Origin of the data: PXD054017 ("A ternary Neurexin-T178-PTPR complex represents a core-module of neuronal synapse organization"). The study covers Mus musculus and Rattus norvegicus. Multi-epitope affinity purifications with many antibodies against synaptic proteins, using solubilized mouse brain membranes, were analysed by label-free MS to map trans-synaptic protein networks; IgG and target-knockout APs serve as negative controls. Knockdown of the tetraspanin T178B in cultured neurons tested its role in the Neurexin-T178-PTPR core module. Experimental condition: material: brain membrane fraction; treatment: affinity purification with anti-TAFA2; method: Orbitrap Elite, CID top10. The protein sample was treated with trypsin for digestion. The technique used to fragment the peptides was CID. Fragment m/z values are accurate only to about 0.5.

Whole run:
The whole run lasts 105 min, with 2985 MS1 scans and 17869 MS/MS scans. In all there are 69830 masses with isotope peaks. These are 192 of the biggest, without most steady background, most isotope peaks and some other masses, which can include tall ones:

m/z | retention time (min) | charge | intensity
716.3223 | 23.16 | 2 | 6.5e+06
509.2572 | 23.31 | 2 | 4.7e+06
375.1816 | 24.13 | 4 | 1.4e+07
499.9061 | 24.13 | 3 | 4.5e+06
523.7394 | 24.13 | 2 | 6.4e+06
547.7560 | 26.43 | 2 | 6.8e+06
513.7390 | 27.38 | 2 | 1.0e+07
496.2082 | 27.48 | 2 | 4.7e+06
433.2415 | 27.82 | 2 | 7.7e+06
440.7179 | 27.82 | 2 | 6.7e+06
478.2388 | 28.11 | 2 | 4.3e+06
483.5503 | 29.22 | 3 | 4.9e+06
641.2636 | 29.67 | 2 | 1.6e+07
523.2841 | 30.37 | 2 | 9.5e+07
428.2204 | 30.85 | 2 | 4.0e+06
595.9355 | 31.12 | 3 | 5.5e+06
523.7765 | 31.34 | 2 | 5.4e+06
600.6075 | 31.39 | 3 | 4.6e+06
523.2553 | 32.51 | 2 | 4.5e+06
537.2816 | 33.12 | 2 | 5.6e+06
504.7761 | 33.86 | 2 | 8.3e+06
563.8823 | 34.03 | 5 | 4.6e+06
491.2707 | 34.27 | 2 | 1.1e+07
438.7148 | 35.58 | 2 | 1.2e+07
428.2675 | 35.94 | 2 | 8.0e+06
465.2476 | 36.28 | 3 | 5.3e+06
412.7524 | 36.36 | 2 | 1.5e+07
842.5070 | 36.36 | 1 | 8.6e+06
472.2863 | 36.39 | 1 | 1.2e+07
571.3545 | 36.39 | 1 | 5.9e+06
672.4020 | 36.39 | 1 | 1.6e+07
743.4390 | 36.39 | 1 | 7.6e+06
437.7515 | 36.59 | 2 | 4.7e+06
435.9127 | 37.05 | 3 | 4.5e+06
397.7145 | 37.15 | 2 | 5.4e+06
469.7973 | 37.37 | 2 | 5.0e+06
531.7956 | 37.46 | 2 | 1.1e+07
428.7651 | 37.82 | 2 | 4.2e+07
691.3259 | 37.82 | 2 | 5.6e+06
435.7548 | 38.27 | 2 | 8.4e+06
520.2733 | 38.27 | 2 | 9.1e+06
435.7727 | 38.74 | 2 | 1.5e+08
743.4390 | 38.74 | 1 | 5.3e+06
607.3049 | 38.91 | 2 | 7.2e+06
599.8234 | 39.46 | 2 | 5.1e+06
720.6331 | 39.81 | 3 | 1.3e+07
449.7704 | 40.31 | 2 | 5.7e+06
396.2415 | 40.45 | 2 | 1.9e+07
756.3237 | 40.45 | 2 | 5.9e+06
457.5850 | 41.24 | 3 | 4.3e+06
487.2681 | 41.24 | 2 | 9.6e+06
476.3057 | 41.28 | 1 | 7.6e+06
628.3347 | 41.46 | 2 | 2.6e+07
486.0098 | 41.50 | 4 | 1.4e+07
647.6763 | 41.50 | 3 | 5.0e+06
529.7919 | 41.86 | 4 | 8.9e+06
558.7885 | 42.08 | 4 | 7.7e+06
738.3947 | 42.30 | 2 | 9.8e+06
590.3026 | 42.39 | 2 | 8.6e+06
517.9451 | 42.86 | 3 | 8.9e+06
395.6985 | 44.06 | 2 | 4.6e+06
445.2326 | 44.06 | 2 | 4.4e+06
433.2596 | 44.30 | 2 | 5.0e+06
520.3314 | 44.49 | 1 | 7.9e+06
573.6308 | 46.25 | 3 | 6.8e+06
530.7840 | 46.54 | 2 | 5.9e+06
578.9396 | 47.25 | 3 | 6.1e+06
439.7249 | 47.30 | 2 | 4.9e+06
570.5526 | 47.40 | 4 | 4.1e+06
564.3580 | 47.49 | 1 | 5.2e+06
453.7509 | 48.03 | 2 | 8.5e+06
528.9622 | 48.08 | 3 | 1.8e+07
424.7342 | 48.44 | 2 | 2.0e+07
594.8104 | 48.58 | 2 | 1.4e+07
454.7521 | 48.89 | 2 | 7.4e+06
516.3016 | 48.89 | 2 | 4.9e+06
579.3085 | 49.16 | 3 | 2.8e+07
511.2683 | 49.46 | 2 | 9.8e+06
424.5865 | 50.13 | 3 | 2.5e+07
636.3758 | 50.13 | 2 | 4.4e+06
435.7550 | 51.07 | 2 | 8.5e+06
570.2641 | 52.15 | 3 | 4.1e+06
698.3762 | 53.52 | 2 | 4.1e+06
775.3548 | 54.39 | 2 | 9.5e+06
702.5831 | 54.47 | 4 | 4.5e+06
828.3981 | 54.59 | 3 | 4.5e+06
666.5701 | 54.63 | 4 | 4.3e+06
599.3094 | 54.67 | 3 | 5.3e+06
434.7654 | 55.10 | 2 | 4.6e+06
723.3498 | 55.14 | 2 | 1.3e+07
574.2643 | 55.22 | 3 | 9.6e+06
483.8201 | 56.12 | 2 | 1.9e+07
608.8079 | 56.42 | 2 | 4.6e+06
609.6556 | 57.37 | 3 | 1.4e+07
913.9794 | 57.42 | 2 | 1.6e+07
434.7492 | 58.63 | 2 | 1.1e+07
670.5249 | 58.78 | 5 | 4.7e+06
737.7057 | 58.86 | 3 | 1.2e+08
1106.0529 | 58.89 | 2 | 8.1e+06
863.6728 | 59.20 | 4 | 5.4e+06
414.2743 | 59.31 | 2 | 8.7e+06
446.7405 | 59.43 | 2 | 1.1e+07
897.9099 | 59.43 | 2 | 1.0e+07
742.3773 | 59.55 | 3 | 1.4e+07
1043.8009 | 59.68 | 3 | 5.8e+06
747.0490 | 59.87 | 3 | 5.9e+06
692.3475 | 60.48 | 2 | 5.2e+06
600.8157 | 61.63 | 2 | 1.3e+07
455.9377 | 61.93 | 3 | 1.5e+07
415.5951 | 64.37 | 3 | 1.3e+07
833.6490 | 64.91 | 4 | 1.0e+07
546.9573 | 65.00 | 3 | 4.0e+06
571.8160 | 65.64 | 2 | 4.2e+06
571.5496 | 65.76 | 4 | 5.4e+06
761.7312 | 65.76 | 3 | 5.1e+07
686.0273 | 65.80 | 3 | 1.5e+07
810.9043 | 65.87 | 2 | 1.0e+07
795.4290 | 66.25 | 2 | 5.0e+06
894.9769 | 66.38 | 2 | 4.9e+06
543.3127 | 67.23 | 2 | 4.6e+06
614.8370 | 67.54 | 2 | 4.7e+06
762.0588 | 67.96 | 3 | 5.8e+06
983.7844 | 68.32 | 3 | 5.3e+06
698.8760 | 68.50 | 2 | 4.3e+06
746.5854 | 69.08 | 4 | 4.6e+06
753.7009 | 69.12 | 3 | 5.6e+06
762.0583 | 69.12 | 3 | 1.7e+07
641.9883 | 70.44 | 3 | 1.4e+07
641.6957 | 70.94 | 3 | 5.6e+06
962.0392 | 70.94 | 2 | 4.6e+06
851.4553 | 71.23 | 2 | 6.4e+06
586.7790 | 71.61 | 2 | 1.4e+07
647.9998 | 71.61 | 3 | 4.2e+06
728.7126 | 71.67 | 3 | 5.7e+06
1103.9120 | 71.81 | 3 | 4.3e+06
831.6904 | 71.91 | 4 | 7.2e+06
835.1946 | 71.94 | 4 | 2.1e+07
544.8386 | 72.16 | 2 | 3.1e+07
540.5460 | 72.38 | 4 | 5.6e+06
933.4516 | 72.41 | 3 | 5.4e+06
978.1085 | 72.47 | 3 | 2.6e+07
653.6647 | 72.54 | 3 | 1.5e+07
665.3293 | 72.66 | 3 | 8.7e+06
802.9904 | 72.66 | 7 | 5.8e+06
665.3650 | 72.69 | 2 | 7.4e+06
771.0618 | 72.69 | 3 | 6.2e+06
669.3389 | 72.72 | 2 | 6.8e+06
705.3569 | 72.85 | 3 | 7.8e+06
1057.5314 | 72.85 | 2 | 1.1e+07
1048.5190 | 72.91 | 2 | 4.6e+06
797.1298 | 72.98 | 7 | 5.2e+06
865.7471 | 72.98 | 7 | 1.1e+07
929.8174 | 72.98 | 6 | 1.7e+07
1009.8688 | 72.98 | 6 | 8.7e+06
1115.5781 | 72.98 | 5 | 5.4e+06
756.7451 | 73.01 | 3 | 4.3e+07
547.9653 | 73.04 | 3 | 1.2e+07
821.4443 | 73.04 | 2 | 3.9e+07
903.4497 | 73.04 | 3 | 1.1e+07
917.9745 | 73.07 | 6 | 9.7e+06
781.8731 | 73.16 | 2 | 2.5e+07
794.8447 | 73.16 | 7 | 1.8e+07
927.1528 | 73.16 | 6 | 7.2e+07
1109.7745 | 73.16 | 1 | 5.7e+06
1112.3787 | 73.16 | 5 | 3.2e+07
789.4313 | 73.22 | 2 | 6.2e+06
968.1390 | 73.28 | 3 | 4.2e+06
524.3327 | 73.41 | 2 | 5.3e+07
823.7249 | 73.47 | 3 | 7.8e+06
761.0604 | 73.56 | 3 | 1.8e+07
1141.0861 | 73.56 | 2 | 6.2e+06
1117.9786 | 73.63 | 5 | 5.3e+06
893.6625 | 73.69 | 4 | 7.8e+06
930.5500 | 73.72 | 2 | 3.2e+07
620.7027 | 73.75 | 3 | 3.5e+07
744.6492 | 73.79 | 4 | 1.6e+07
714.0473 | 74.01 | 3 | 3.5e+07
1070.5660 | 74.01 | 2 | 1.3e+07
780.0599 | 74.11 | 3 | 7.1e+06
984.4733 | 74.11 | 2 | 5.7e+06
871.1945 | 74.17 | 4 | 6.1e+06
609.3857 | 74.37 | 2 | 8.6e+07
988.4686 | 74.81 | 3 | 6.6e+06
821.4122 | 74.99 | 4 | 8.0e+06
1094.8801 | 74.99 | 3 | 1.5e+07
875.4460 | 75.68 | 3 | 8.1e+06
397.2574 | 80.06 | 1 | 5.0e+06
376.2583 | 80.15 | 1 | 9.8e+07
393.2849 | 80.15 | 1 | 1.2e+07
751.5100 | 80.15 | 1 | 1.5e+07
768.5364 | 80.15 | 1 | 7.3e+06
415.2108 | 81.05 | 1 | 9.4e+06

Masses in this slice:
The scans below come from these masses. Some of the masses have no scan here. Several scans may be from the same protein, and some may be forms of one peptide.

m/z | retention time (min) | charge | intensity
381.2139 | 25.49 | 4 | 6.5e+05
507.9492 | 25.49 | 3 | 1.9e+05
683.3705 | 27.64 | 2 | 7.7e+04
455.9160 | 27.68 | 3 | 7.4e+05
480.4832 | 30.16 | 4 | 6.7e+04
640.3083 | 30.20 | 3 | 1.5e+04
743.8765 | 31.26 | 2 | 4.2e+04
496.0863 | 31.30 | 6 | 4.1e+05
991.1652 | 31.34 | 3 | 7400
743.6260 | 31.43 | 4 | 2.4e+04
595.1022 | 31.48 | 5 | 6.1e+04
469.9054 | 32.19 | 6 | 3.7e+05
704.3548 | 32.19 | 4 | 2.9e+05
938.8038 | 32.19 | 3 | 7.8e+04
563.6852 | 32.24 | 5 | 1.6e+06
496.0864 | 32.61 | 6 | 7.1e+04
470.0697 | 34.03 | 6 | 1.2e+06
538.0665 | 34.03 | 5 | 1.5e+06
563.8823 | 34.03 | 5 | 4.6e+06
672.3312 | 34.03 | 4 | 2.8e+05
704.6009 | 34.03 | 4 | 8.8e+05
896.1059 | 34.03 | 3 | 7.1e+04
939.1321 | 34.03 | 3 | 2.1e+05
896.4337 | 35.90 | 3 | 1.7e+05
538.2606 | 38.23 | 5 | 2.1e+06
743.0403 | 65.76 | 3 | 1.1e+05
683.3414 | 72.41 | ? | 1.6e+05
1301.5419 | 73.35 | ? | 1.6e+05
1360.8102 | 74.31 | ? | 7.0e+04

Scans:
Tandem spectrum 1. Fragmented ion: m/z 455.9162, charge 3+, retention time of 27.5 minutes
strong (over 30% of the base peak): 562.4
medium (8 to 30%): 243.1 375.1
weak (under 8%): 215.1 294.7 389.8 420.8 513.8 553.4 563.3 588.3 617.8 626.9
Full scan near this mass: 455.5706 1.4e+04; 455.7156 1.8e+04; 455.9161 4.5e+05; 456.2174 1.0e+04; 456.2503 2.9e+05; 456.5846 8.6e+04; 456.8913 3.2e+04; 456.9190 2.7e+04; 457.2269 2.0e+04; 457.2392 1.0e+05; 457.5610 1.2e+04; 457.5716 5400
Leading candidate: IEPPKNVPSQEK - probable
From: Sodium-driven chloride bicarbonate exchanger (Slc4a10, Q5DTL9) (or a close relative)
Ions assigned: 562.4 y10++, 243.1 b2, 375.1 y10+++, 215.1 a2, 588.3 y5, 553.4 y10-H2O++

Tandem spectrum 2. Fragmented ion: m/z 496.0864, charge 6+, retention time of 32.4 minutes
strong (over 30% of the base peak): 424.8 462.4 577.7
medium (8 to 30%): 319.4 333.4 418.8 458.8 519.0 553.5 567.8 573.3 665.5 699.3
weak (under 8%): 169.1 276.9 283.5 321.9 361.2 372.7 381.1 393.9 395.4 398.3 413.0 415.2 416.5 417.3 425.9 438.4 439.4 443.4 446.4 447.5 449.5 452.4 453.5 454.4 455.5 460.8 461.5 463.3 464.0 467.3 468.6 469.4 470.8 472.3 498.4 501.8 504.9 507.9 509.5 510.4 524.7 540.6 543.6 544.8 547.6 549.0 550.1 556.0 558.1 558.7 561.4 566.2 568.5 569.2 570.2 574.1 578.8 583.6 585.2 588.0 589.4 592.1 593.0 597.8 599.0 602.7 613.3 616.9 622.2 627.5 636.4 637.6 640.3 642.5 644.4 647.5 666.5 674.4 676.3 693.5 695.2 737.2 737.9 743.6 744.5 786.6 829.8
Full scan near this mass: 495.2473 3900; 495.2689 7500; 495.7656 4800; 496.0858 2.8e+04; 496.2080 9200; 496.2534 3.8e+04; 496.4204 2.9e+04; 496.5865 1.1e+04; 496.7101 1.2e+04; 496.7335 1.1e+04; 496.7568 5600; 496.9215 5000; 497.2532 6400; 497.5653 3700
Leading candidate: RKIPAVPN[+0.9840]GTAAHGEAEPHGGHSGPELQR - likely
From: Sodium-driven chloride bicarbonate exchanger (Slc4a10, Q5DTL9), if the peptide is right
Ions assigned: 462.4 y8++, 665.5 b6, 333.4 b6++, 567.8 b17+++, 553.5 y16+++ or b11++, 458.8 b9-H2O++, 699.3 y6, 666.5 b6 13C, 566.2 b5

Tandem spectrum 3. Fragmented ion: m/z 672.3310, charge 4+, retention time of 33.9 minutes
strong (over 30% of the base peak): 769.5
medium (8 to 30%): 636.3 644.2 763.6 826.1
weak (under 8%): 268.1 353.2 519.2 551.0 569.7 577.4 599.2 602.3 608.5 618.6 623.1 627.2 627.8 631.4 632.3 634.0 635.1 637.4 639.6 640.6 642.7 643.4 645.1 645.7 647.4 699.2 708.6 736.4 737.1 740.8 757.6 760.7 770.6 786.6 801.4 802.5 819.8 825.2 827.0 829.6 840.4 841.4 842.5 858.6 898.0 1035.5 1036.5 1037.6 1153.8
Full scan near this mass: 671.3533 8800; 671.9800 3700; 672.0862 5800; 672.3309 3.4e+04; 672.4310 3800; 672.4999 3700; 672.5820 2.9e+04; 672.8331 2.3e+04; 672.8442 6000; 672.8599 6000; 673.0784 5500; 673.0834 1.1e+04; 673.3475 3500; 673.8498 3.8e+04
Leading candidate: IPAVPNGTAAHGEAEPHGGHSGPELQR - confident
From: Sodium-driven chloride bicarbonate exchanger (Slc4a10, Q5DTL9)
Ions assigned: 769.5 y23+++, 644.2 b14++, 636.3 y12++, 763.6 y23-H2O+++, 802.5 y24+++, 858.6 y26+++, 829.6 y16++, 1153.8 y23++, 898.0 y17++, 631.4 b7-H2O, 353.2 a4, 519.2 y10++

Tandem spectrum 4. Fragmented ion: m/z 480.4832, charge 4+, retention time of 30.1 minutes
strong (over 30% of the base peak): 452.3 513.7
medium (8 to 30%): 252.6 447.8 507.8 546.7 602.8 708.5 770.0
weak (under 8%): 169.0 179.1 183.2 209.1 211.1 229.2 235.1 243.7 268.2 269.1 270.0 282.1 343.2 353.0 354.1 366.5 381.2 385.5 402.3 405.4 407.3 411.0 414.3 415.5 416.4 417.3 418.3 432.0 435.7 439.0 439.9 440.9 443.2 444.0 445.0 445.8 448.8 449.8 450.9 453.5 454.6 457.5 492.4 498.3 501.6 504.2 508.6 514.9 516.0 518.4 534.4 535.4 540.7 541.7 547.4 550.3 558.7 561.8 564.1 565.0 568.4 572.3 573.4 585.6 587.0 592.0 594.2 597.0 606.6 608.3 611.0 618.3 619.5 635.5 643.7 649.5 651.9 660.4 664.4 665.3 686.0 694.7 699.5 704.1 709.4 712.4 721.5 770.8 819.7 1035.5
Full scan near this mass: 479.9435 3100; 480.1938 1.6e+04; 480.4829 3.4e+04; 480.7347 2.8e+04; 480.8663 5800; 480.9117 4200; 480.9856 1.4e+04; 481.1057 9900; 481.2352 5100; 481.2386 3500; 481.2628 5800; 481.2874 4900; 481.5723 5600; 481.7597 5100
Against scan 3, this peptide measures about 767.39 Da lighter. Moved by the same mass, divided by the ion's charge: that scan's y12++ to 252.6 (y5++ here), y16++ to 445.8 (y9++ here), y23++ to 770.0 (y16++ here), y23+++ to 513.7 (y16+++ here), y24+++ to 546.7 (y17+++ here).
Leading candidate: IPAVPNGTAAHGEAEPHGGH - confident
From: Sodium-driven chloride bicarbonate exchanger (Slc4a10, Q5DTL9)
Ions assigned: 513.7 y16+++, 507.8 y16-H2O+++, 770.0 y16++, 602.8 y19+++, 708.5 b15++, 546.7 y17+++, 252.6 y5++, 445.8 y9++, 381.2 b4, 664.4 y14++, 721.5 y15++, 504.2 y5, 585.6 y12++, 270.0 y3, 407.3 y4, 282.1 b3

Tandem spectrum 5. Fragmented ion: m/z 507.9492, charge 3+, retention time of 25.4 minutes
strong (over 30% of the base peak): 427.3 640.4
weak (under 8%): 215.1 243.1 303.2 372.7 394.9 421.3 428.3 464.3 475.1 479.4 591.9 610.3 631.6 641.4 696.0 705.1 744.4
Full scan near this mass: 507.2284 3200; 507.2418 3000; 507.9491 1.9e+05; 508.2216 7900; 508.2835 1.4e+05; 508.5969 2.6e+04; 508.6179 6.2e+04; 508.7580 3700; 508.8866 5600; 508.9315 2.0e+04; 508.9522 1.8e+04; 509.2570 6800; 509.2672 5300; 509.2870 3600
Compared with scan 1, this peptide measures about 156.10 Da heavier. The peaks in common include that scan's b2. Shifted by that mass, divided by the ion's charge: scan 1's y5 to 744.4 (y6 here), y10++ to 640.4 (y11++ here), y10+++ to 427.3 (y11+++ here).
Leading candidate: IEPPKNVPSQEKR - confident
From: Sodium-driven chloride bicarbonate exchanger (Slc4a10, Q5DTL9) (or a close relative)
Ions assigned: 640.4 y11++, 427.3 y11+++, 243.1 b2, 215.1 a2, 421.3 y11-H2O+++, 591.9 y10++, 631.6 y11-H2O++, 744.4 y6

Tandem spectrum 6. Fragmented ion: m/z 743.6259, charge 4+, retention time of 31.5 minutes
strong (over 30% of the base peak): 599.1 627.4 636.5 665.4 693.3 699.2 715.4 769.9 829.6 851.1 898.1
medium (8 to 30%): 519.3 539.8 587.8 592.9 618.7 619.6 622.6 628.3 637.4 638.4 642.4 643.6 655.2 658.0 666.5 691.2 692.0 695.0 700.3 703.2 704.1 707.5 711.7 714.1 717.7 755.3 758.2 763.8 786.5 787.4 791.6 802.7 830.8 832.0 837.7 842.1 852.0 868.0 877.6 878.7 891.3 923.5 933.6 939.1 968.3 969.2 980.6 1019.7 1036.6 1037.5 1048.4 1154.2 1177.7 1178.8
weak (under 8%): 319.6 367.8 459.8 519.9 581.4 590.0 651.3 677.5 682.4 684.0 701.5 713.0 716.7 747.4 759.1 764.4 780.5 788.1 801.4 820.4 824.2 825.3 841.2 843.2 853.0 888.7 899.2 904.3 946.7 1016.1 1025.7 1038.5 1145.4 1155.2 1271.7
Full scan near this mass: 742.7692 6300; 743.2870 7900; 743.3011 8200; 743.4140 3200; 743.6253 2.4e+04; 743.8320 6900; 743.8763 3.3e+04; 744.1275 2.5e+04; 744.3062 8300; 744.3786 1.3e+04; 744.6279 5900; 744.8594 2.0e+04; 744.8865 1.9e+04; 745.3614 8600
Against scan 3, this peptide measures about 285.18 Da heavier. Recurring here: that scan's y12++, y16++, y17++, y23++ and y23+++.
Leading candidate: RKIPAVPN[+0.9840]GTAAHGEAEPHGGHSGPELQR - probable
From: Sodium-driven chloride bicarbonate exchanger (Slc4a10, Q5DTL9)
Ions assigned: 636.5 y12++, 769.9 y23+++, 851.1 b17++, 665.4 b6, 699.2 y6 or y21+++, 829.6 y16++, 898.1 y17++, 599.1 y17+++, 786.5 y7 or b16++, 877.6 b8, 1037.5 y10, 666.5 b6 13C, 658.0 b13++, 1177.7 b12, 842.1 b17-H2O++, 878.7 b8 13C, 969.2 y19++, 1154.2 y23++, 980.6 y9, 587.8 y11++, 968.3 b19++, 1048.4 y21++, 1019.7 y20++, 923.5 y8, 642.4 y5, 1178.8 b12 13C, 1038.5 y10 13C, 682.4 y6-NH3, 1271.7 y12

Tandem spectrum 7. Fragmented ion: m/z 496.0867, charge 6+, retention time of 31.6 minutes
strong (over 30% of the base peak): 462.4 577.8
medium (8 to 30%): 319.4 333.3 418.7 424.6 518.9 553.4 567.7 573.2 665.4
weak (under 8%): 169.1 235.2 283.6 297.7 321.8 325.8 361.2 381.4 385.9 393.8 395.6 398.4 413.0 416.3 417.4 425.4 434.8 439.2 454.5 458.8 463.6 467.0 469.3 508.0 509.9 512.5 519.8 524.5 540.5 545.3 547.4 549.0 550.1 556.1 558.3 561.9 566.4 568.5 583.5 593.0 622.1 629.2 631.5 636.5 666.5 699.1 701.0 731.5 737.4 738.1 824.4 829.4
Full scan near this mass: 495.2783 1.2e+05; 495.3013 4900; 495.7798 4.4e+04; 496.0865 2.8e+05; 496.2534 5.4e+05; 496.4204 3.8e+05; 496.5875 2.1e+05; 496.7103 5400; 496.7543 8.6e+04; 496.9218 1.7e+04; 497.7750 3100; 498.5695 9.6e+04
The same neutral mass as scan 6, in a different charge state and at about the same time. Shared peaks include that scan's b6, y12++ and y16++.
Leading candidate: RKIPAVPN[+0.9840]GTAAHGEAEPHGGHSGPELQR - likely
From: Sodium-driven chloride bicarbonate exchanger (Slc4a10, Q5DTL9), if the peptide is right
Ions assigned: 462.4 y8++, 665.4 b6, 567.7 b17+++, 333.3 b6++, 553.4 y16+++, 737.4 y22+++, 666.5 b6 13C, 636.5 y12++, 321.8 y5++, 829.4 y16++

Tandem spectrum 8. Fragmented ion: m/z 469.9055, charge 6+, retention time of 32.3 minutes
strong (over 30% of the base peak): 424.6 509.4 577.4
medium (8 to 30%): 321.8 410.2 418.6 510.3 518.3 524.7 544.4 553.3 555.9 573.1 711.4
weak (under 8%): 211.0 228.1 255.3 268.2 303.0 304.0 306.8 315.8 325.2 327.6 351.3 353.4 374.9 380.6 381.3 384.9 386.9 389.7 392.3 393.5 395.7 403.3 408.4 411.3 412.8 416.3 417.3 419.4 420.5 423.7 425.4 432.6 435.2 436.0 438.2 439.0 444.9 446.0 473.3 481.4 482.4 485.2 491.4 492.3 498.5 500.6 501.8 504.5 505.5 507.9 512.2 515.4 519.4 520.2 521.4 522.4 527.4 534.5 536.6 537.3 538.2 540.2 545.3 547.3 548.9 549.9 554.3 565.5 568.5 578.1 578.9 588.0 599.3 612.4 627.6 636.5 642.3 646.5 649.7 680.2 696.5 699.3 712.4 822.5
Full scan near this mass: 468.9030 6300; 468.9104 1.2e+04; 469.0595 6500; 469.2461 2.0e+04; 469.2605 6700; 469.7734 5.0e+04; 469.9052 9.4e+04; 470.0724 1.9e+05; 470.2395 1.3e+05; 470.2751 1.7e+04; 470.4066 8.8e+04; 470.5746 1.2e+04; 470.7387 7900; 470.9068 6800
Leading candidate: KIPAVPNGTAAHGEAEPHGGHSGPELQR - confident
From: Sodium-driven chloride bicarbonate exchanger (Slc4a10, Q5DTL9)
Ions assigned: 509.4 b5, 553.3 y16+++, 410.2 b4, 510.3 b5 13C, 321.8 y5++, 492.3 b5-NH3, 642.3 y5, 411.3 b4 13C, 416.3 y3

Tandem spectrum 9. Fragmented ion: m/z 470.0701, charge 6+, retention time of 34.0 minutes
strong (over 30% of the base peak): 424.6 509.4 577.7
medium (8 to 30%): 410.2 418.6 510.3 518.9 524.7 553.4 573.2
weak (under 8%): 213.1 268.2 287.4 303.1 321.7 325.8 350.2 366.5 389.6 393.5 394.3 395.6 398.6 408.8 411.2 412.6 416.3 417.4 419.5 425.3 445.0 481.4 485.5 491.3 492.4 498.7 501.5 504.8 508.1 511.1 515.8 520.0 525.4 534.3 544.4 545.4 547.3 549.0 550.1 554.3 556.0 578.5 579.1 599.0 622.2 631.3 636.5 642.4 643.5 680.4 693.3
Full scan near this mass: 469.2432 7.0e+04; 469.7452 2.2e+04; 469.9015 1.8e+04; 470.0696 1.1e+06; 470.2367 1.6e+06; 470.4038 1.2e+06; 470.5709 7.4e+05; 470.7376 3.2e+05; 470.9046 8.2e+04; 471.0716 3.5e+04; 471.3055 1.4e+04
Against scan 8, this peptide measures about 0.99 Da heavier. The peaks in common include scan 8's b4, b5, y5, y5++ and y16+++.
Leading candidate: KIPAVPN[+0.9840]GTAAHGEAEPHGGHSGPELQR - likely
From: Sodium-driven chloride bicarbonate exchanger (Slc4a10, Q5DTL9), if the peptide is right
Ions assigned: 509.4 b5, 553.4 y16+++, 410.2 b4, 510.3 b5 13C, 321.7 y5++, 492.4 b5-NH3, 642.4 y5, 411.2 b4 13C, 636.5 y12++, 643.5 y5 13C

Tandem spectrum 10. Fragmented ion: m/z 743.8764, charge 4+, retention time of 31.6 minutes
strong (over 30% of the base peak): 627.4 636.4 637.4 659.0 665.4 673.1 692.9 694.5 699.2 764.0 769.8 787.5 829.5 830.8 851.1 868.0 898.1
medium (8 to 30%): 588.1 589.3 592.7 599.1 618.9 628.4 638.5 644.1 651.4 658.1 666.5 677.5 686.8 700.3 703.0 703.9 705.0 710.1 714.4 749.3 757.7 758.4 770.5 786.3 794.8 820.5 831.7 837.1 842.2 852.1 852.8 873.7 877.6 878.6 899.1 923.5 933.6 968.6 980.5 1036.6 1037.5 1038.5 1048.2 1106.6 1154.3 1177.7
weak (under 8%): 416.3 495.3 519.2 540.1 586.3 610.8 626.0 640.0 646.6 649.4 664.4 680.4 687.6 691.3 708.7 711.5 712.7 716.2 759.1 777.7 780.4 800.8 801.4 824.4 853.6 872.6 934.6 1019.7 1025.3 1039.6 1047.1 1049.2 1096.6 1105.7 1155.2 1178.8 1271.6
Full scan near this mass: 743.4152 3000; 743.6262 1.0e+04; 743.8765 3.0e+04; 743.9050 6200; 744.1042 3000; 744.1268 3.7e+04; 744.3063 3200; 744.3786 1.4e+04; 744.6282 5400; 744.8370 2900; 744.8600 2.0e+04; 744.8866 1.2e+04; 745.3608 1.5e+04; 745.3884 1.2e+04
Leading candidate: RKIPAVPN[+0.9840]GTAAHGEAEPHGGHSGPELQR isolated at M+1 - probable
From: Sodium-driven chloride bicarbonate exchanger (Slc4a10, Q5DTL9)
Ions assigned: 636.4 y12++, 769.8 y23+++, 699.2 y6, 665.4 b6, 851.1 b17++, 829.5 y16++, 898.1 y17++, 786.3 y7, 1154.3 y23++, 933.6 y18++, 877.6 b8, 666.5 b6 13C, 658.1 b13++, 599.1 y17+++, 1048.2 y21++, 878.6 b8 13C, 923.5 y8, 589.3 b12++, 1177.7 b12, 686.8 b14++, 677.5 b14-H2O++, 1106.6 b11, 700.3 y6 13C, 980.5 y9, 1105.7 y22++, 1271.6 y12, 416.3 y3, 495.3 b4, 1178.8 b12 13C, 800.8 y15++

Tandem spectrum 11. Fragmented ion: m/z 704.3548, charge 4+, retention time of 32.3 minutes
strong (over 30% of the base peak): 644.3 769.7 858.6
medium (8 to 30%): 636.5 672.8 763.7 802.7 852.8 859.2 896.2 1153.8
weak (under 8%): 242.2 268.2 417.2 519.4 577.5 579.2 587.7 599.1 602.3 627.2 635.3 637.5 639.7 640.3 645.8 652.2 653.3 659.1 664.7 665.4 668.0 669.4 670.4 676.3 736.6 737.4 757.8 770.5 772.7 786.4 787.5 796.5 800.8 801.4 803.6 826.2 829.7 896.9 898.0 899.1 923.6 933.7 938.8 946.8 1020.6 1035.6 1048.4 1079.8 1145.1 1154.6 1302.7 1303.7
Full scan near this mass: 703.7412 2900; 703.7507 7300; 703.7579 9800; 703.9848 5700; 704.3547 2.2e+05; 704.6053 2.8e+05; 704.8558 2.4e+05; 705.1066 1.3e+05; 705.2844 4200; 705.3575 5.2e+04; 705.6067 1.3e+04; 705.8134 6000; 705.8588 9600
Against scan 3, the neutral mass is about 128.10 Da heavier. Shared peaks include that scan's y10++, y12++, y16++, y17++, y23++, y23+++, y24+++ and y26+++.
Leading candidate: KIPAVPNGTAAHGEAEPHGGHSGPELQR - confident
From: Sodium-driven chloride bicarbonate exchanger (Slc4a10, Q5DTL9)
Ions assigned: 858.6 y26+++, 769.7 y23+++, 1153.8 y23++, 636.5 y12++, 802.7 y24+++, 763.7 b16-H2O++ or y23-H2O+++, 672.8 b14++, 896.2 y27+++, 852.8 y26-H2O+++ or y26-NH3+++, 829.7 y16++, 898.0 y17++, 772.7 b16++, 826.2 y25+++, 1048.4 y21++, 519.4 y10++

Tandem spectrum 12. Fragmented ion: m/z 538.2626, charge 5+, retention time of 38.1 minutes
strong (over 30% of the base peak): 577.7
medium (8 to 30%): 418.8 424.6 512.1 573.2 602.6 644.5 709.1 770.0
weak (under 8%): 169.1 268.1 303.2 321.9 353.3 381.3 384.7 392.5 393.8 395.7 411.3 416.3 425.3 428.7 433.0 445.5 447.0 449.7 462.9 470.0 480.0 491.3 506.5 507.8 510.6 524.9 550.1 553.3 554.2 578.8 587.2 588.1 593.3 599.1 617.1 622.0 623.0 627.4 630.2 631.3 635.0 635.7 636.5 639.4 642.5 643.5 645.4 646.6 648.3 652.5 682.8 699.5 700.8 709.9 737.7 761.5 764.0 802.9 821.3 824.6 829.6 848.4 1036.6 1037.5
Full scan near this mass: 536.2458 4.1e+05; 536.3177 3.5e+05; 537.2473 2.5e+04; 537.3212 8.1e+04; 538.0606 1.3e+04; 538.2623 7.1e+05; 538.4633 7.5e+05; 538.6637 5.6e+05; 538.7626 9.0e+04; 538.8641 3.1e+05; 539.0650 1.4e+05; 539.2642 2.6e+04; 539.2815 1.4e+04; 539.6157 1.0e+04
Relative to scan 3, the neutral mass is about 0.98 Da heavier. The peaks in common include that scan's b14++, y12++, y16++ and y23+++.
Leading candidate: IPAVPN[+0.9840]GTAAHGEAEPHGGHSGPELQR - likely
From: Sodium-driven chloride bicarbonate exchanger (Slc4a10, Q5DTL9), if the peptide is right
Ions assigned: 644.5 b14++, 770.0 y23+++, 709.1 b15++, 636.5 y12++, 321.9 y5++, 699.5 y6, 599.1 y17+++, 737.7 y22+++, 829.6 y16++, 646.6 y19+++, 593.3 b6, 416.3 y3, 588.1 y11++

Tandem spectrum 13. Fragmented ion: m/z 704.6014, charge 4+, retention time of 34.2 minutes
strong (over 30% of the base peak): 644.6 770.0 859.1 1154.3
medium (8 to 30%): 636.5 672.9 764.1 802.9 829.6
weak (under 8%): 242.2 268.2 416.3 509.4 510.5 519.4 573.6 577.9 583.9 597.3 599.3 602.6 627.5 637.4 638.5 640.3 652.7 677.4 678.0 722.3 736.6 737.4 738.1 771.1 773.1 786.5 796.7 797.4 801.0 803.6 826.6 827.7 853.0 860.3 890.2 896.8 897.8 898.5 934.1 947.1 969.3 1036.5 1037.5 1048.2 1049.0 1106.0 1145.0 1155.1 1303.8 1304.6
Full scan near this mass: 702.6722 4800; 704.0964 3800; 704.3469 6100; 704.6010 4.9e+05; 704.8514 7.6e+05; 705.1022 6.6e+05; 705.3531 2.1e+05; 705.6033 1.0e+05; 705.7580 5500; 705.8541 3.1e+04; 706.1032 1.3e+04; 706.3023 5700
Compared with scan 11, the neutral mass is about 0.99 Da heavier. Shared peaks include scan 11's y12++, y16++, y21++, y23++, y23+++, y24+++, y25+++ and y26+++.
Leading candidate: KIPAVPN[+0.9840]GTAAHGEAEPHGGHSGPELQR - probable
From: Sodium-driven chloride bicarbonate exchanger (Slc4a10, Q5DTL9)
Ions assigned: 859.1 y26+++, 770.0 y23+++, 1154.3 y23++, 636.5 y12++, 672.9 b14++, 764.1 b16-H2O++ or y23-H2O+++, 802.9 y24+++, 829.6 y16++, 826.6 y25+++, 773.1 b16++, 896.8 y27+++, 1037.5 y10, 1106.0 y22++, 1048.2 y21++, 890.2 b18++, 737.4 y22+++, 1145.0 y23-H2O++, 509.4 b5

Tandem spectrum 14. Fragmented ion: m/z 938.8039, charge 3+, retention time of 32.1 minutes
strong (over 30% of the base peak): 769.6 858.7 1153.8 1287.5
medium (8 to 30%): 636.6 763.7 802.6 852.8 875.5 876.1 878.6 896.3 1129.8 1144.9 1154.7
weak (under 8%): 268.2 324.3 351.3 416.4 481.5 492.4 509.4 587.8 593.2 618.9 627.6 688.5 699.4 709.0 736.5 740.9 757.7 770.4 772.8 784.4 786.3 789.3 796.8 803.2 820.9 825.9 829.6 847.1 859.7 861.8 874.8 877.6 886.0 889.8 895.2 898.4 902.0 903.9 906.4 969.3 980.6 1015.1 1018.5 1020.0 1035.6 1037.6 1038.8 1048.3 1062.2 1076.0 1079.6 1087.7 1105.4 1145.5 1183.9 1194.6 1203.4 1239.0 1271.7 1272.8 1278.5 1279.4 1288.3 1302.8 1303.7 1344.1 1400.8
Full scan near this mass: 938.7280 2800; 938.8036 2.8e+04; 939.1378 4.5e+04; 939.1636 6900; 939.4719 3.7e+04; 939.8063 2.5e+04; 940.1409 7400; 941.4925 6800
Same neutral mass as scan 11, in a different charge state and at about the same time. Recurring here: scan 11's y12++, y16++, y21++, y23++, y23+++, y24+++, y26+++ and y27+++.
Leading candidate: KIPAVPNGTAAHGEAEPHGGHSGPELQR - confident
From: Sodium-driven chloride bicarbonate exchanger (Slc4a10, Q5DTL9)
Ions assigned: 1153.8 y23++, 858.7 y26+++, 1287.5 y26++, 769.6 y23+++, 878.6 b9, 1144.9 y23-H2O++, 636.6 y12++, 896.3 y27+++, 1129.8 a12, 802.6 y24+++, 763.7 b16-H2O++ or y23-H2O+++, 1271.7 y12, 1048.3 y21++, 829.6 y16++, 1203.4 y24++, 1037.6 y10, 1272.8 y12 13C, 969.3 y19++, 1038.8 y10 13C

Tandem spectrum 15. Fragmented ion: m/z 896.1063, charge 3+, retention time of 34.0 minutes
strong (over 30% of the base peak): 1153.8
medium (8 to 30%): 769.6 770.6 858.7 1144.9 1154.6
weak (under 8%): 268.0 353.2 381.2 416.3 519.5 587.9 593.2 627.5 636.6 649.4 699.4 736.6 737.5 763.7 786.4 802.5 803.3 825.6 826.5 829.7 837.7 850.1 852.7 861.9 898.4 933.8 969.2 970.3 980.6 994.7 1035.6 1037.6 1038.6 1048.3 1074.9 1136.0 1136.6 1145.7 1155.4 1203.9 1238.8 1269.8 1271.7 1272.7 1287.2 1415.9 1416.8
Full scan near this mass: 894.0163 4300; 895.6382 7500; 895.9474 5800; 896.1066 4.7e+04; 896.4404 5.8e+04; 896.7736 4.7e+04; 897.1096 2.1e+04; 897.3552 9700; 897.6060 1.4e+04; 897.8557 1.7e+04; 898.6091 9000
The same neutral mass as scan 3, in a different charge state and at about the same time. Shared peaks include that scan's y12++, y16++, y17++, y23++, y23+++, y24+++ and y26+++.
Leading candidate: IPAVPNGTAAHGEAEPHGGHSGPELQR - confident
From: Sodium-driven chloride bicarbonate exchanger (Slc4a10, Q5DTL9)
Ions assigned: 1153.8 y23++, 769.6 y23+++, 1144.9 y23-H2O++ or y23-NH3++, 858.7 y26+++, 636.6 y12++, 1238.8 y25++, 1271.7 y12, 802.5 y24+++, 1048.3 y21++, 353.2 a4, 1037.6 y10, 933.8 y18++, 829.7 y16++, 898.4 y17++, 736.6 y14++, 1038.6 y10 13C, 1136.0 b24++, 1272.7 y12 13C

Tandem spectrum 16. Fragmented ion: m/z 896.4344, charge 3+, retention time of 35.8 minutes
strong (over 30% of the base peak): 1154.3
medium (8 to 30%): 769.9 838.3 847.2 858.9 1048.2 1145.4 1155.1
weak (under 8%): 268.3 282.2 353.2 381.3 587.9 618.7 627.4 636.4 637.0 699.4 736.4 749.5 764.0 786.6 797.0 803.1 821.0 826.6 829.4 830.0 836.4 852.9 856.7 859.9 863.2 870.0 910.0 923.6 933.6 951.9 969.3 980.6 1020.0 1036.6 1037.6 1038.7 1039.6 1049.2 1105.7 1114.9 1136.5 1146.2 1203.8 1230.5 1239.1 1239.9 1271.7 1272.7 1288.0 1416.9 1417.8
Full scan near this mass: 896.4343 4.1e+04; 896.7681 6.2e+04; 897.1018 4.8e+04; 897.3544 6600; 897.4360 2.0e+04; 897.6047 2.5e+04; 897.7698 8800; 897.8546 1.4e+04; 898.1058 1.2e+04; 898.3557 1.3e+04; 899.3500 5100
Compared with scan 15, the neutral mass is about 0.98 Da heavier. The peaks in common include that scan's y10, y12, y16++, y18++, y21++, y23+++, y25++ and y26+++.
Leading candidate: IPAVPN[+0.9840]GTAAHGEAEPHGGHSGPELQR - likely
From: Sodium-driven chloride bicarbonate exchanger (Slc4a10, Q5DTL9), if the peptide is right
Ions assigned: 1154.3 y23++, 769.9 y23+++, 1048.2 y21++, 858.9 y26+++, 1145.4 y23-H2O++ or y23-NH3++, 803.1 y24+++, 699.4 y6, 1203.8 y24++, 1271.7 y12, 1239.1 y25++, 1037.6 y10, 969.3 y19++, 1272.7 y12 13C, 1416.9 b15, 1038.7 y10 13C, 1105.7 y22++, 829.4 y16++, 381.3 b4, 933.6 y18++, 1417.8 b15 13C

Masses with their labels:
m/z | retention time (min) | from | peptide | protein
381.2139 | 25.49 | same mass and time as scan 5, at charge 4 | IEPPKNVPSQEKR | Slc4a10 (or a close relative)
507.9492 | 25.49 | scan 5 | IEPPKNVPSQEKR | Slc4a10 (or a close relative)
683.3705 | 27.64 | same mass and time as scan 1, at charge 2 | IEPPKNVPSQEK | Slc4a10 (or a close relative)
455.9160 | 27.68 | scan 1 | IEPPKNVPSQEK | Slc4a10 (or a close relative)
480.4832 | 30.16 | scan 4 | IPAVPNGTAAHGEAEPHGGH | Slc4a10
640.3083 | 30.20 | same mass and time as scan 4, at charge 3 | IPAVPNGTAAHGEAEPHGGH | Slc4a10
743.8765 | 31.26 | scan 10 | RKIPAVPN[+0.9840]GTAAHGEAEPHGGHSGPELQR isolated at M+1 | Slc4a10
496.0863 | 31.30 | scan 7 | RKIPAVPN[+0.9840]GTAAHGEAEPHGGHSGPELQR (uncertain) | Slc4a10, if the peptide is right
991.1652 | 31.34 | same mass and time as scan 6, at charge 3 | RKIPAVPN[+0.9840]GTAAHGEAEPHGGHSGPELQR | Slc4a10
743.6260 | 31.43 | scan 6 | RKIPAVPN[+0.9840]GTAAHGEAEPHGGHSGPELQR | Slc4a10
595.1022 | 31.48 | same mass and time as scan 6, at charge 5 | RKIPAVPN[+0.9840]GTAAHGEAEPHGGHSGPELQR | Slc4a10
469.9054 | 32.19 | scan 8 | KIPAVPNGTAAHGEAEPHGGHSGPELQR | Slc4a10
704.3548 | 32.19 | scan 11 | KIPAVPNGTAAHGEAEPHGGHSGPELQR | Slc4a10
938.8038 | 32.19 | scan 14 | KIPAVPNGTAAHGEAEPHGGHSGPELQR | Slc4a10
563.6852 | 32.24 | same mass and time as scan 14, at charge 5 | KIPAVPNGTAAHGEAEPHGGHSGPELQR | Slc4a10
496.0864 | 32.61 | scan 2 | RKIPAVPN[+0.9840]GTAAHGEAEPHGGHSGPELQR (uncertain) | Slc4a10, if the peptide is right
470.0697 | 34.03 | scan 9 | KIPAVPN[+0.9840]GTAAHGEAEPHGGHSGPELQR (uncertain) | Slc4a10, if the peptide is right
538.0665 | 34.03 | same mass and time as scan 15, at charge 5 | IPAVPNGTAAHGEAEPHGGHSGPELQR | Slc4a10
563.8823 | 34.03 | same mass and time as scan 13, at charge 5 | KIPAVPN[+0.9840]GTAAHGEAEPHGGHSGPELQR | Slc4a10
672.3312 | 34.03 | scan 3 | IPAVPNGTAAHGEAEPHGGHSGPELQR | Slc4a10
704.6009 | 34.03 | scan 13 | KIPAVPN[+0.9840]GTAAHGEAEPHGGHSGPELQR | Slc4a10
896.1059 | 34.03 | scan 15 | IPAVPNGTAAHGEAEPHGGHSGPELQR | Slc4a10
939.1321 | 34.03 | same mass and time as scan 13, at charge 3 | KIPAVPN[+0.9840]GTAAHGEAEPHGGHSGPELQR | Slc4a10
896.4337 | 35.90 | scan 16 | IPAVPN[+0.9840]GTAAHGEAEPHGGHSGPELQR (uncertain) | Slc4a10, if the peptide is right
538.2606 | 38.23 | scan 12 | IPAVPN[+0.9840]GTAAHGEAEPHGGHSGPELQR (uncertain) | Slc4a10, if the peptide is right
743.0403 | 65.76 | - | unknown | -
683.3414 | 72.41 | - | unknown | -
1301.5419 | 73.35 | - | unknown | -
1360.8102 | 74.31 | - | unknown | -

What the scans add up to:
- Scans 1, 3, 4, 5, 6, 8, 10, 11, 13, 14 and 15: 6 peptides of Sodium-driven chloride bicarbonate exchanger (Slc4a10, Q5DTL9). These scans cover residues 438-478 of its 1118 residues. 2 of the peptides could also come from a close relative. Scans 2, 7, 9, 12 and 16 may belong here too.